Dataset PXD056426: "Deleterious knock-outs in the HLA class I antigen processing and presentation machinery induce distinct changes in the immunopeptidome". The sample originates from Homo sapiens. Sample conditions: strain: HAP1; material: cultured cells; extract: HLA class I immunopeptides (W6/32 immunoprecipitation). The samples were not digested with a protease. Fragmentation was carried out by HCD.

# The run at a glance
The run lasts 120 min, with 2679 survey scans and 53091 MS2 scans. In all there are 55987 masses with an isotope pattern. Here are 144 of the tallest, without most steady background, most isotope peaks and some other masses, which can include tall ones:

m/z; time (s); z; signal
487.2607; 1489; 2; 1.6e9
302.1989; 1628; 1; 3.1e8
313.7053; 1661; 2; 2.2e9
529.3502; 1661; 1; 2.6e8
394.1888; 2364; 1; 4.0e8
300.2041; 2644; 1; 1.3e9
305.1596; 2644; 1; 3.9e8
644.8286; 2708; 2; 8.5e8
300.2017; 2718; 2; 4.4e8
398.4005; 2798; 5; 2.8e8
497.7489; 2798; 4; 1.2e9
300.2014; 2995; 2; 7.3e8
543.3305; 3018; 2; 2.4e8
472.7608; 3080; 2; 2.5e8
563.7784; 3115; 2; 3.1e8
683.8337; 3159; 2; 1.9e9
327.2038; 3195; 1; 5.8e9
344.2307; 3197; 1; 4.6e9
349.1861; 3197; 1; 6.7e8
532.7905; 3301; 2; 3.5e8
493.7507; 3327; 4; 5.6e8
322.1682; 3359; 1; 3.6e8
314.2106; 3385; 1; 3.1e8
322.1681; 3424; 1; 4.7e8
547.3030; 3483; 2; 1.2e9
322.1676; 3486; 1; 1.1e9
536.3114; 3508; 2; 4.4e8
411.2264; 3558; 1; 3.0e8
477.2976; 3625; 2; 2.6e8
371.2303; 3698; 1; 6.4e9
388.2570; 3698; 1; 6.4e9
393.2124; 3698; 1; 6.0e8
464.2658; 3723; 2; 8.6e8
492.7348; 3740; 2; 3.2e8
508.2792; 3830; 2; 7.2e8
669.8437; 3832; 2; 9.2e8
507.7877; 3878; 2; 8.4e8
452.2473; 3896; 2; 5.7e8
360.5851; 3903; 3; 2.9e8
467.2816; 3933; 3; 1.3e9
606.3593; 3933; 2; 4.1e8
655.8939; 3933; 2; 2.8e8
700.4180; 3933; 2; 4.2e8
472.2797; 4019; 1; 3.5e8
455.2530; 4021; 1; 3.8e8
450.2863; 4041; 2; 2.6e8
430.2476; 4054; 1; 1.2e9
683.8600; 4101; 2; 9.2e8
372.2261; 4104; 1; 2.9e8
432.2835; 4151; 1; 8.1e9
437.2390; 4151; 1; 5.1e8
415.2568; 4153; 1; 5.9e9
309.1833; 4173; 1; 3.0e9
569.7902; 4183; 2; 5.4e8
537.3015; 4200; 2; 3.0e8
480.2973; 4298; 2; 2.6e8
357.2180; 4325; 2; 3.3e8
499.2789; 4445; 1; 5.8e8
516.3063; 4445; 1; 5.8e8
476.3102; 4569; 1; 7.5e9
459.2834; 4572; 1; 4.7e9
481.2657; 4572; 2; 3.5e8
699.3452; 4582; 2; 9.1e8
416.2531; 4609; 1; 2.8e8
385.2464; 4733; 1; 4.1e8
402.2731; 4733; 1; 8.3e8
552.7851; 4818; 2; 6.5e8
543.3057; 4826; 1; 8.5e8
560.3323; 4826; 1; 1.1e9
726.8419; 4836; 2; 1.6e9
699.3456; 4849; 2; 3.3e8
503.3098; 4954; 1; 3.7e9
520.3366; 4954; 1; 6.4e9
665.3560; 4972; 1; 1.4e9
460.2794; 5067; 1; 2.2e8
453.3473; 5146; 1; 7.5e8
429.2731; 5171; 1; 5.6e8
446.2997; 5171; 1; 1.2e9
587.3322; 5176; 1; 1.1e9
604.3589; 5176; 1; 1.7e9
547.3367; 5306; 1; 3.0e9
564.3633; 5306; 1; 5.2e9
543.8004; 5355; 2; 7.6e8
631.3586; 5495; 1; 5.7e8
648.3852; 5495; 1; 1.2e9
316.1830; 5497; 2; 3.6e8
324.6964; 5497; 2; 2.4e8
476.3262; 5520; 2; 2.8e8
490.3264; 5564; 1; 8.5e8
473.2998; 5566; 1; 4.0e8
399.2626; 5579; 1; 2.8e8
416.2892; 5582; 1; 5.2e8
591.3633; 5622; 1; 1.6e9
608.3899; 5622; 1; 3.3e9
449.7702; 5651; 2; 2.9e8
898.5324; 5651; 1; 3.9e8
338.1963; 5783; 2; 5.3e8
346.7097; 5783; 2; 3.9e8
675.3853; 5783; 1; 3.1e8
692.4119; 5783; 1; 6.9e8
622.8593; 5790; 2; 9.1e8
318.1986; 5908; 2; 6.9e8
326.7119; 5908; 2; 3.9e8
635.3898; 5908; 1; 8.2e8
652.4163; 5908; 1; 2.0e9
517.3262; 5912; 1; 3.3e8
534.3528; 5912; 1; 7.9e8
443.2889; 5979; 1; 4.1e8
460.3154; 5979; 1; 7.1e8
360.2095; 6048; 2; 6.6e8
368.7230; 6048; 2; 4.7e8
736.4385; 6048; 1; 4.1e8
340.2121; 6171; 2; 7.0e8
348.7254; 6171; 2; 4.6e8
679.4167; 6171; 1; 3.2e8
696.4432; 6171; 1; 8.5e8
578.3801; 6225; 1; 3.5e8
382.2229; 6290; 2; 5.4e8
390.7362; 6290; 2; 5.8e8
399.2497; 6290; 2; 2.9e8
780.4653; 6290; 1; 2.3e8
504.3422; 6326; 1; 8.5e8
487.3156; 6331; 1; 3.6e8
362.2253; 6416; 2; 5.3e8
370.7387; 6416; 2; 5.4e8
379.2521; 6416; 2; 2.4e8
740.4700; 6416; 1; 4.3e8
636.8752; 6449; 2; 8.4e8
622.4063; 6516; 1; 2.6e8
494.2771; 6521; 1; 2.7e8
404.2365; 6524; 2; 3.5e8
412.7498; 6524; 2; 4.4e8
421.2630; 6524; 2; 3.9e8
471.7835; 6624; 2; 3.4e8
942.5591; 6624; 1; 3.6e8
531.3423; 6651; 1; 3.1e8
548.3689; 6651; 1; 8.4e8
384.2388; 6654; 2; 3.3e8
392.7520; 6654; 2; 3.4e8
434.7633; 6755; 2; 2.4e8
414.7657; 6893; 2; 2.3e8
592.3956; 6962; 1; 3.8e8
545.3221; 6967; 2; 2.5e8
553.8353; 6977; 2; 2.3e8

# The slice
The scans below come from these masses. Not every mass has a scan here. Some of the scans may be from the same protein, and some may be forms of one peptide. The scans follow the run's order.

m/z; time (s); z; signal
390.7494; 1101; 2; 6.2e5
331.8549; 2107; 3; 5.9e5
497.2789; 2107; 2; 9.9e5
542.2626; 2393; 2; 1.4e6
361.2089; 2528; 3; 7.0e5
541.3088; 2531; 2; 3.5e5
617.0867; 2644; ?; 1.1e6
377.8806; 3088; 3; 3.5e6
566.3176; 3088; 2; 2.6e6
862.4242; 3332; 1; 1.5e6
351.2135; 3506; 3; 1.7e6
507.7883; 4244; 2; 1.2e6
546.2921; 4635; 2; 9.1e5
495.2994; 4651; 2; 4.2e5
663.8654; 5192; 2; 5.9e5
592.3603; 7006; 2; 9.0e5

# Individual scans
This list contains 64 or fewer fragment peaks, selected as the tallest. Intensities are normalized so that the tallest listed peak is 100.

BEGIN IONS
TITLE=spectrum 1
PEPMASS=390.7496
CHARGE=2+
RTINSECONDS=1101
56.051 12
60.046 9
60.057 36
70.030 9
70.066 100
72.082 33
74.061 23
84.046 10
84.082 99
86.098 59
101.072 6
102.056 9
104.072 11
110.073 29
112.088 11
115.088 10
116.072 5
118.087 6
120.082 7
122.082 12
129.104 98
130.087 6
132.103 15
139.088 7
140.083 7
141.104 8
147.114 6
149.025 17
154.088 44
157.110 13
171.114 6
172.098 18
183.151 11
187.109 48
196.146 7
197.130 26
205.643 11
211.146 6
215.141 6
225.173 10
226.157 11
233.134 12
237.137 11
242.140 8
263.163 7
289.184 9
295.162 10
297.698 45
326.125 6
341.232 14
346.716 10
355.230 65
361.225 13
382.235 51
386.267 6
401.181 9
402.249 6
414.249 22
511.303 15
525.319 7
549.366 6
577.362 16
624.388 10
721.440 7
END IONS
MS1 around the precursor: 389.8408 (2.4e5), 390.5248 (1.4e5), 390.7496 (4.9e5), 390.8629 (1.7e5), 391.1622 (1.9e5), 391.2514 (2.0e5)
Call: RLPARPA
Estimated confidence: good
Close rivals: none
Peak assignments: 70.066 -> P immonium, 86.098 -> L/I immonium, 112.088 -> R-NH3 immonium, 187.109 -> y2, 289.184 -> b5-NH3^2, 297.698 -> b5^2, 382.235 -> precursor-NH3^2, 414.249 -> y4, 511.303 -> y5, 577.362 -> b5-NH3, 624.388 -> y6

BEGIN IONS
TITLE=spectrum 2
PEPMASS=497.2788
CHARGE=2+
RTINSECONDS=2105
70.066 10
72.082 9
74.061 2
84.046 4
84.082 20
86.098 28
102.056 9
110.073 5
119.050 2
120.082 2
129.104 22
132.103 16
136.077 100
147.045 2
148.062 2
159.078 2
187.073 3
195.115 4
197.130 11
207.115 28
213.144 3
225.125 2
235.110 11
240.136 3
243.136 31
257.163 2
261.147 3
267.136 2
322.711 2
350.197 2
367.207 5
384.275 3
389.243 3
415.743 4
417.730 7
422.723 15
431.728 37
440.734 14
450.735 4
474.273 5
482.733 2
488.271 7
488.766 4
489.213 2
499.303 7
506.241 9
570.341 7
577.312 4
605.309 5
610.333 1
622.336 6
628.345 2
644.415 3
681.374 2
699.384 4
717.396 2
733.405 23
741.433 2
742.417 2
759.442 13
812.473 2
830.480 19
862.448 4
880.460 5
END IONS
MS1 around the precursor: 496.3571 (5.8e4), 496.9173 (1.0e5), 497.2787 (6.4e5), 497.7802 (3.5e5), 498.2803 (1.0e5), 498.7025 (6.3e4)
Call: YADRVKEL
Estimated confidence: firm
Close rivals: none
Peak assignments: 72.082 -> V immonium, 84.046 -> E-H2O immonium, 84.082 -> K-NH3 immonium, 86.098 -> L/I immonium, 102.056 -> E immonium, 132.103 -> y1, 136.077 -> Y immonium, 159.078 -> int AD-CO, 187.073 -> int AD, 207.115 -> a2, 235.110 -> b2, 243.136 -> y2-H2O, 261.147 -> y2, 322.711 -> y5^2, 367.207 -> b6^2, 384.275 -> int RVK, 389.243 -> y3, 415.743 -> y7^2, 422.723 -> b7-H2O^2, 431.728 -> b7^2, 488.271 -> precursor-H2O^2, 488.766 -> precursor-NH3^2, 489.213 -> b4-NH3, 499.303 -> int DRVK, 506.241 -> b4, 577.312 -> a5, 605.309 -> b5, 644.415 -> y5, 733.405 -> b6, 741.433 -> y6-H2O, 742.417 -> y6-NH3, 759.442 -> y6, 812.473 -> y7-H2O, 830.480 -> y7, 862.448 -> b7

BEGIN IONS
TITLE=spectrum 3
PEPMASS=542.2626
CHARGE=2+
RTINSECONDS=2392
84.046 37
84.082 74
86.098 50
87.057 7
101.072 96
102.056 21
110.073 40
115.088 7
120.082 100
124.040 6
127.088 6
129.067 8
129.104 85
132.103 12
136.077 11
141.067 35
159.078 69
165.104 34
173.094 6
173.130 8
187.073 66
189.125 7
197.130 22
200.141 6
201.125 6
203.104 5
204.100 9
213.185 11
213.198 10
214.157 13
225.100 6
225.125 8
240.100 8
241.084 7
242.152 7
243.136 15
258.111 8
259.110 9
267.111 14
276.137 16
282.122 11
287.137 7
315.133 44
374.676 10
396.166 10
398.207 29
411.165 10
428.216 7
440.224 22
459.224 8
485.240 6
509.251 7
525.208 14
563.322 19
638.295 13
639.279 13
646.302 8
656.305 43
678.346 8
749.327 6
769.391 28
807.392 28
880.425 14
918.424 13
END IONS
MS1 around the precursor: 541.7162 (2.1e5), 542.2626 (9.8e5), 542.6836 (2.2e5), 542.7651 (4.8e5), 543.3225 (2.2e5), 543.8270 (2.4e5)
Call: GEQLNGSHEL
Estimated confidence: firm
Close rivals: none
Peak assignments: 84.046 -> E-H2O immonium, 86.098 -> L/I immonium, 87.057 -> N immonium, 101.072 -> Q immonium, 102.056 -> E immonium, 110.073 -> H immonium, 132.103 -> y1, 159.078 -> a2, 187.073 -> b2, 243.136 -> y2-H2O, 259.110 -> int NGS, 282.122 -> int GSH, 287.137 -> a3, 315.133 -> b3, 396.166 -> int NGSH, 398.207 -> y3, 411.165 -> int GSHE, 428.216 -> b4, 440.224 -> y8-H2O^2, 485.240 -> y4, 638.295 -> y6-H2O, 639.279 -> y6-NH3, 656.305 -> y6, 769.391 -> y7, 880.425 -> y8-NH3

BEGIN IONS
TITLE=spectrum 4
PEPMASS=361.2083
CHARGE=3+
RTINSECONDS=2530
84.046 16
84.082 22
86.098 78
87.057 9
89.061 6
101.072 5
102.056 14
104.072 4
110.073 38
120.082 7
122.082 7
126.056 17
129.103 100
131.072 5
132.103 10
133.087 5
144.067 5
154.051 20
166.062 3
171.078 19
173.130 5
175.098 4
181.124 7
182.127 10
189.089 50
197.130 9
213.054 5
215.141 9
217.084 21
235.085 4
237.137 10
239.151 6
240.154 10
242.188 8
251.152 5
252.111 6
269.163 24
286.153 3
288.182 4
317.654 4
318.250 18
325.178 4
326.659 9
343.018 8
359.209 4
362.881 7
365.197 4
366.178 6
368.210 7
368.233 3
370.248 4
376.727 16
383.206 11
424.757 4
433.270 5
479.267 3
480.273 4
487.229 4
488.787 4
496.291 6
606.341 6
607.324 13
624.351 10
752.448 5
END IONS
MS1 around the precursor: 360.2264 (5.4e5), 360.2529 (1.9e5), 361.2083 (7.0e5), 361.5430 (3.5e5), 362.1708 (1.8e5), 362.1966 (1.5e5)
Call: SEIKQINHL
Estimated confidence: firm
Close rivals: none
Peak assignments: 84.046 -> E-H2O immonium, 84.082 -> K-NH3 immonium, 86.098 -> L/I immonium, 87.057 -> N immonium, 101.072 -> Q immonium, 102.056 -> E immonium, 110.073 -> H immonium, 132.103 -> y1, 189.089 -> a2, 217.084 -> b2, 242.188 -> int IK, 251.152 -> y2-H2O, 252.111 -> int NH, 269.163 -> y2, 365.197 -> y3-H2O, 366.178 -> y3-NH3, 368.210 -> y6-NH3^2, 370.248 -> int IKQ, 376.727 -> y6^2, 383.206 -> y3, 424.757 -> y7-NH3^2, 433.270 -> y7^2, 479.267 -> y4-NH3, 488.787 -> y8-H2O^2, 496.291 -> y4, 607.324 -> y5-NH3, 624.351 -> y5, 752.448 -> y6

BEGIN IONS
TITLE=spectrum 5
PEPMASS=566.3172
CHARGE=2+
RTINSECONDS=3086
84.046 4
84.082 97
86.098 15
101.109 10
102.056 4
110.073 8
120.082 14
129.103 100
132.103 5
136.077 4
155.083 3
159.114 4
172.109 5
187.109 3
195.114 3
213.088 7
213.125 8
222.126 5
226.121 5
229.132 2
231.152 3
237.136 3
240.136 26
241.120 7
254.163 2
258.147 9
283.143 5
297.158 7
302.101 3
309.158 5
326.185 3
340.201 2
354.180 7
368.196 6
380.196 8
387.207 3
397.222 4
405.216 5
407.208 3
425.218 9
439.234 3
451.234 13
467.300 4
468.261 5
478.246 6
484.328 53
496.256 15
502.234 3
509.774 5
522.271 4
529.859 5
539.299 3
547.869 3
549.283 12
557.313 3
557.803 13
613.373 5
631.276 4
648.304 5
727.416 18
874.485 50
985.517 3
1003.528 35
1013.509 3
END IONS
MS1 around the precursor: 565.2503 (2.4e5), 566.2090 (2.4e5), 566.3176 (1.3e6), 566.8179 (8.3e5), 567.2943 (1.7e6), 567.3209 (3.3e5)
Call: KEFNEPRVL
Estimated confidence: firm
Close rivals: none
Peak assignments: 84.046 -> E-H2O immonium, 84.082 -> K-NH3 immonium, 86.098 -> L/I immonium, 101.109 -> a1, 102.056 -> E immonium, 120.082 -> F immonium, 132.103 -> y1, 240.136 -> b2-H2O, 241.120 -> b2-NH3, 254.163 -> int PR, 258.147 -> b2, 387.207 -> b3-H2O, 405.216 -> b3, 451.234 -> b7^2, 467.300 -> y4-NH3, 484.328 -> y4, 502.234 -> b4-NH3, 557.313 -> precursor-H2O^2, 557.803 -> precursor-NH3^2, 613.373 -> y5, 631.276 -> b5-NH3, 648.304 -> b5, 727.416 -> y6, 874.485 -> y7, 985.517 -> y8-H2O, 1003.528 -> y8

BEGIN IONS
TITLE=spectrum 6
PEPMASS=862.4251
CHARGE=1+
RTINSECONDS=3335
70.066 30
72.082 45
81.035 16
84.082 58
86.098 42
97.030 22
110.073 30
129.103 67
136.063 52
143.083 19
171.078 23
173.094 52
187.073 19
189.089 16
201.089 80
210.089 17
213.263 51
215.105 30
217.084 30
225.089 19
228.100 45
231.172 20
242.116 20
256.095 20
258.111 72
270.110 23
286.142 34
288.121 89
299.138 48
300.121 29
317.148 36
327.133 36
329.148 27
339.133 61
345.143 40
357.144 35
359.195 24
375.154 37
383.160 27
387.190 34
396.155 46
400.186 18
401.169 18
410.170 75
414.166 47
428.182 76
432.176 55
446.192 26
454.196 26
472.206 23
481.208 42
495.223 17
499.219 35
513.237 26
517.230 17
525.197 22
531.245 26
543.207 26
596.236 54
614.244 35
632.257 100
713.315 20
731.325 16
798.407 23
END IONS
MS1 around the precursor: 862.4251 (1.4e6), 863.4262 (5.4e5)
Call: AEGSTADVL
Estimated confidence: firm
Close rivals: none
Peak assignments: 72.082 -> V immonium, 86.098 -> L/I immonium, 173.094 -> a2, 201.089 -> b2, 231.172 -> y2, 258.111 -> b3, 270.110 -> int TAD-H2O, 286.142 -> int ADV, 288.121 -> int TAD, 317.148 -> a4, 327.133 -> b4-H2O, 345.143 -> b4, 375.154 -> int EGST, 387.190 -> int TADV, 428.182 -> b5-H2O, 446.192 -> b5, 499.219 -> b6-H2O, 517.230 -> b6, 614.244 -> b7-H2O, 632.257 -> b7, 713.315 -> b8-H2O, 731.325 -> b8

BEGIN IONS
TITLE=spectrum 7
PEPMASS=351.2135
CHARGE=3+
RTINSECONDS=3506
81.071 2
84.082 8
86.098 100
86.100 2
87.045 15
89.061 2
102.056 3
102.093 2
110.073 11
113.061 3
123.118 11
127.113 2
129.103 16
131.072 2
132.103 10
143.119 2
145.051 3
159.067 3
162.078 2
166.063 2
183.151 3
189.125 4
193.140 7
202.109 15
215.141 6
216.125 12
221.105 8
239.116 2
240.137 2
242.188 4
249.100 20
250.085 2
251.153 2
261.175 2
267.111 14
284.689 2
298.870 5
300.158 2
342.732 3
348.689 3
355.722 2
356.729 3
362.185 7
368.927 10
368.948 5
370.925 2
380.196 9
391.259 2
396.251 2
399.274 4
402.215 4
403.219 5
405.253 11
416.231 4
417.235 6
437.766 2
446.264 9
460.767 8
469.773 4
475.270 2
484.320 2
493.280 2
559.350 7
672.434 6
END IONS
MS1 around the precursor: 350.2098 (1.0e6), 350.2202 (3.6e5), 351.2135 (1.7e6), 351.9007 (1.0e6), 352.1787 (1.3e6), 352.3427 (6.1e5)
Call: LEHLLKEGL
Estimated confidence: firm
Close rivals: none
Peak assignments: 84.082 -> K-NH3 immonium, 86.098 -> L/I immonium, 102.056 -> E immonium, 110.073 -> H immonium, 132.103 -> y1, 189.125 -> y2, 215.141 -> a2, 239.116 -> int EH-CO, 242.188 -> int LK, 249.100 -> int EH-H2O, 251.153 -> int HL, 267.111 -> int EH, 300.158 -> y3-H2O, 362.185 -> b3-H2O, 380.196 -> b3, 405.253 -> y7^2, 446.264 -> y4, 460.767 -> b8^2, 469.773 -> y8^2, 475.270 -> b4-H2O, 484.320 -> int LLKE, 493.280 -> b4, 559.350 -> y5, 672.434 -> y6

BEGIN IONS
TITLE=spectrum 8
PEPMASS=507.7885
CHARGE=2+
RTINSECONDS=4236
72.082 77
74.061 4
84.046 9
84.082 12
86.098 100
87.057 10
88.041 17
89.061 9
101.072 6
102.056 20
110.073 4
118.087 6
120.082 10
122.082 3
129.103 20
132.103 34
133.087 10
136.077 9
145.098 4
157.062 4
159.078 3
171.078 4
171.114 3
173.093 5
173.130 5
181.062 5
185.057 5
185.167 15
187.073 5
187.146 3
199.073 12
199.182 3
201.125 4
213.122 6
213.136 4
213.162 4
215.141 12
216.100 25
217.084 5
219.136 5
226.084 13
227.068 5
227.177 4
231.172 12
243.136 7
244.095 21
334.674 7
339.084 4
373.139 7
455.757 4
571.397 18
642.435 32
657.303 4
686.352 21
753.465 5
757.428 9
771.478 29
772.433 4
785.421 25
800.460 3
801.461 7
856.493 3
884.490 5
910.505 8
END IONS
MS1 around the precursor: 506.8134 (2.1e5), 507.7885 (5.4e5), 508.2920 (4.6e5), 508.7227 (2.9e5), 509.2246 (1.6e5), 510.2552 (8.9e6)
Call: NEEAGRLLL
Estimated confidence: firm
Close rivals: none
Peak assignments: 84.046 -> E-H2O immonium, 86.098 -> L/I immonium, 87.057 -> a1, 102.056 -> E immonium, 132.103 -> y1, 216.100 -> a2, 226.084 -> b2-H2O, 227.068 -> b2-NH3, 227.177 -> y2-H2O, 244.095 -> b2, 373.139 -> b3, 571.397 -> y5, 642.435 -> y6, 657.303 -> b6, 753.465 -> y7-H2O, 771.478 -> y7

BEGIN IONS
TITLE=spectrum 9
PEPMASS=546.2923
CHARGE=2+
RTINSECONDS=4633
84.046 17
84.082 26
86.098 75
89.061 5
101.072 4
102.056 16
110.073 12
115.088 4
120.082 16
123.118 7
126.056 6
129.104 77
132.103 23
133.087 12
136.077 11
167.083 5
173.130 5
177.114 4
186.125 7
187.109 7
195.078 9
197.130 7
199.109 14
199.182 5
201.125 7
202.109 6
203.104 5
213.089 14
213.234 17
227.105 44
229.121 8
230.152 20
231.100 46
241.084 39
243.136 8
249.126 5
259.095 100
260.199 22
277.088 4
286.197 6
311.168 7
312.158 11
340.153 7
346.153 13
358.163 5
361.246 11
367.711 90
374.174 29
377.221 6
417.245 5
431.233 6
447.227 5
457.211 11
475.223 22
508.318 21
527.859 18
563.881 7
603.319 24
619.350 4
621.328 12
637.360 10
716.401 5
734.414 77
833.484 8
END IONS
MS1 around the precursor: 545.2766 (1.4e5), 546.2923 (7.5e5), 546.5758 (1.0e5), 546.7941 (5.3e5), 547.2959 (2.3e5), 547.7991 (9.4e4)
Call: EEVPEFTKI
Estimated confidence: firm
Close rivals: none
Peak assignments: 84.046 -> E-H2O immonium, 84.082 -> K-NH3 immonium, 86.098 -> L/I immonium, 102.056 -> a1, 120.082 -> F immonium, 132.103 -> y1, 197.130 -> int VP, 199.109 -> int PE-CO, 201.125 -> int EV-CO, 227.105 -> int PE, 229.121 -> int EV, 230.152 -> int TK, 231.100 -> a2, 241.084 -> b2-H2O, 249.126 -> int FT, 259.095 -> b2, 260.199 -> y2, 340.153 -> b3-H2O, 358.163 -> b3, 361.246 -> y3, 367.711 -> y6^2, 374.174 -> int PEF, 377.221 -> int FTK, 417.245 -> y7^2, 475.223 -> int PEFT, 508.318 -> y4, 603.319 -> int PEFTK, 619.350 -> y5-H2O, 637.360 -> y5, 716.401 -> y6-H2O, 734.414 -> y6, 833.484 -> y7

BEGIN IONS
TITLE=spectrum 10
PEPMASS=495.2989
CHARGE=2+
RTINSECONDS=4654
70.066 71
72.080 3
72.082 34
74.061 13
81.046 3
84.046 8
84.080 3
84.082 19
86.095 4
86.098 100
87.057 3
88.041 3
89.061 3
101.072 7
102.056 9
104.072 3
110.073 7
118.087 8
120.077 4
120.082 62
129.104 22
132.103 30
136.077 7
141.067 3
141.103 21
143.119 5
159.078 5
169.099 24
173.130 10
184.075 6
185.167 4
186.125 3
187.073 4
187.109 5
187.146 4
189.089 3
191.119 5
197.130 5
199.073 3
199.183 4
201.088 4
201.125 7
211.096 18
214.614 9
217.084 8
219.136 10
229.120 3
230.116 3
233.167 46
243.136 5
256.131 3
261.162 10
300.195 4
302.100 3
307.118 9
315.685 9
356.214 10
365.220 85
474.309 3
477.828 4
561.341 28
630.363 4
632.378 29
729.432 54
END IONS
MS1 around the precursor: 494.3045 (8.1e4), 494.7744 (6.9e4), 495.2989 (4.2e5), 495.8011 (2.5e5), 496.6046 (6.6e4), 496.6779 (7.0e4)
Call: FLPASLRSV
Estimated confidence: firm
Close rivals: none
Peak assignments: 70.066 -> P immonium, 72.080 -> V immonium, 86.098 -> L/I immonium, 118.087 -> y1, 120.082 -> F immonium, 141.067 -> int AS-H2O, 141.103 -> int PA-CO, 159.078 -> int AS, 169.099 -> int PA, 173.130 -> int SL-CO, 187.109 -> y2-H2O, 201.125 -> int SL, 233.167 -> a2, 256.131 -> int PAS, 261.162 -> b2, 356.214 -> y7-H2O^2, 365.220 -> y7^2, 474.309 -> y4, 561.341 -> y5, 632.378 -> y6, 729.432 -> y7

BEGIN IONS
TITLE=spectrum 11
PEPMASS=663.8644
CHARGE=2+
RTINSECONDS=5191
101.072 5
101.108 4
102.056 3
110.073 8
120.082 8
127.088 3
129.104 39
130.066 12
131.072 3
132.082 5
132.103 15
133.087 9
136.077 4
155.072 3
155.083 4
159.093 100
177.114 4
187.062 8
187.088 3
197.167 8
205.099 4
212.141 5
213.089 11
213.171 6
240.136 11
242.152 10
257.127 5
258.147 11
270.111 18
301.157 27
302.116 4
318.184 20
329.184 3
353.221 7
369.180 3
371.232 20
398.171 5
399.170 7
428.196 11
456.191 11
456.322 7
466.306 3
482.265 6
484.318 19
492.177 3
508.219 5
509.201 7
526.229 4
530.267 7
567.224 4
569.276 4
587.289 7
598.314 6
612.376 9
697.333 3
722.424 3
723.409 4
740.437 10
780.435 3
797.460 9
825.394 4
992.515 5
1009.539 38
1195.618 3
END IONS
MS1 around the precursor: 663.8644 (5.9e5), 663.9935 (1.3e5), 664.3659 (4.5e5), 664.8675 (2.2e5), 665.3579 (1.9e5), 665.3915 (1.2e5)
Call: KEIIQQGPDWL
Estimated confidence: firm
Close rivals: none
Peak assignments: 101.072 -> Q immonium, 101.108 -> a1, 102.056 -> E immonium, 127.088 -> int GP-CO, 132.103 -> y1, 155.083 -> int GP, 159.093 -> W immonium, 213.089 -> int PD, 240.136 -> b2-H2O, 242.152 -> int IQ, 257.127 -> int QQ, 258.147 -> b2, 270.111 -> int GPD, 302.116 -> int DW, 318.184 -> y2, 353.221 -> b3-H2O, 371.232 -> b3, 398.171 -> int QGPD, 399.170 -> int PDW, 456.191 -> int GPDW, 456.322 -> a4, 466.306 -> b4-H2O, 484.318 -> b4, 530.267 -> y4, 569.276 -> y5-H2O, 587.289 -> y5, 598.314 -> b10^2, 612.376 -> b5, 697.333 -> y6-H2O, 722.424 -> b6-H2O, 723.409 -> b6-NH3, 740.437 -> b6, 780.435 -> b7-NH3, 797.460 -> b7, 825.394 -> y7-H2O, 992.515 -> b9-NH3, 1009.539 -> b9, 1195.618 -> b10

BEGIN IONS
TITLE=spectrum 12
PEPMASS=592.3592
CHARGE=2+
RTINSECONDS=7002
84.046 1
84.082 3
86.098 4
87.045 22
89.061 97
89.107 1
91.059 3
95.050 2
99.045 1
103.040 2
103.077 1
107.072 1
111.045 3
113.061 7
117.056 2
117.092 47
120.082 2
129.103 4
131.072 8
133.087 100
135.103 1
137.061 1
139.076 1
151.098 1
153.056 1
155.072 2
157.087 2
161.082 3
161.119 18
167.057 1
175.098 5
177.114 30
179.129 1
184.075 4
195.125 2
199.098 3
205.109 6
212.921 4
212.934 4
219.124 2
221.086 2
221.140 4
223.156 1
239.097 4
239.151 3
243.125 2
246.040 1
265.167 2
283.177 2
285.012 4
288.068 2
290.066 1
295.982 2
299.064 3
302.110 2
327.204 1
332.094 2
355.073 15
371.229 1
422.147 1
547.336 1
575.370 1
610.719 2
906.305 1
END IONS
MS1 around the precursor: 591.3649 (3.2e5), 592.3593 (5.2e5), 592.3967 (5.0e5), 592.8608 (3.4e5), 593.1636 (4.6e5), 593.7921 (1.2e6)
Call: no confident match

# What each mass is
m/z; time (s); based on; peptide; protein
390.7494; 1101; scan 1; RLPARPA; -
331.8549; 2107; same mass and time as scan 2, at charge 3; YADRVKEL; KIF2C (or a close relative)
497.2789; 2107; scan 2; YADRVKEL; KIF2C (or a close relative)
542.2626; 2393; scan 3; GEQLNGSHEL; NUP98
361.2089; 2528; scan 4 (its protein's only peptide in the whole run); SEIKQINHL; KIAA1586 (rests on one peptide)
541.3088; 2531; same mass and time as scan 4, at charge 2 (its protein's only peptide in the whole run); SEIKQINHL; KIAA1586 (rests on one peptide)
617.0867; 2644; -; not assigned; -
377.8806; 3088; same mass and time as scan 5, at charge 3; KEFNEPRVL; FRYL
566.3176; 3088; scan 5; KEFNEPRVL; FRYL
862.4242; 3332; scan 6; AEGSTADVL; VPS13C
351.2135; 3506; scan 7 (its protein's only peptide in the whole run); LEHLLKEGL; SNF8 (rests on one peptide)
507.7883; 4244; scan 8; NEEAGRLLL; UBE2S
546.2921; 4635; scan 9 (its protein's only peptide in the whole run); EEVPEFTKI; POR (rests on one peptide)
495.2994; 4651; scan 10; FLPASLRSV; PEX1
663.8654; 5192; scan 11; KEIIQQGPDWL; KIF2C
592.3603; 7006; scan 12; not assigned; -

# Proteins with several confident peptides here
- Scans 2 and 11: 2 peptides of Kinesin-like protein KIF2C (KIF2C, Q99661). These scans cover residues 581-588 and 653-663 of its 725 residues. 1 of the peptides could also come from a close relative.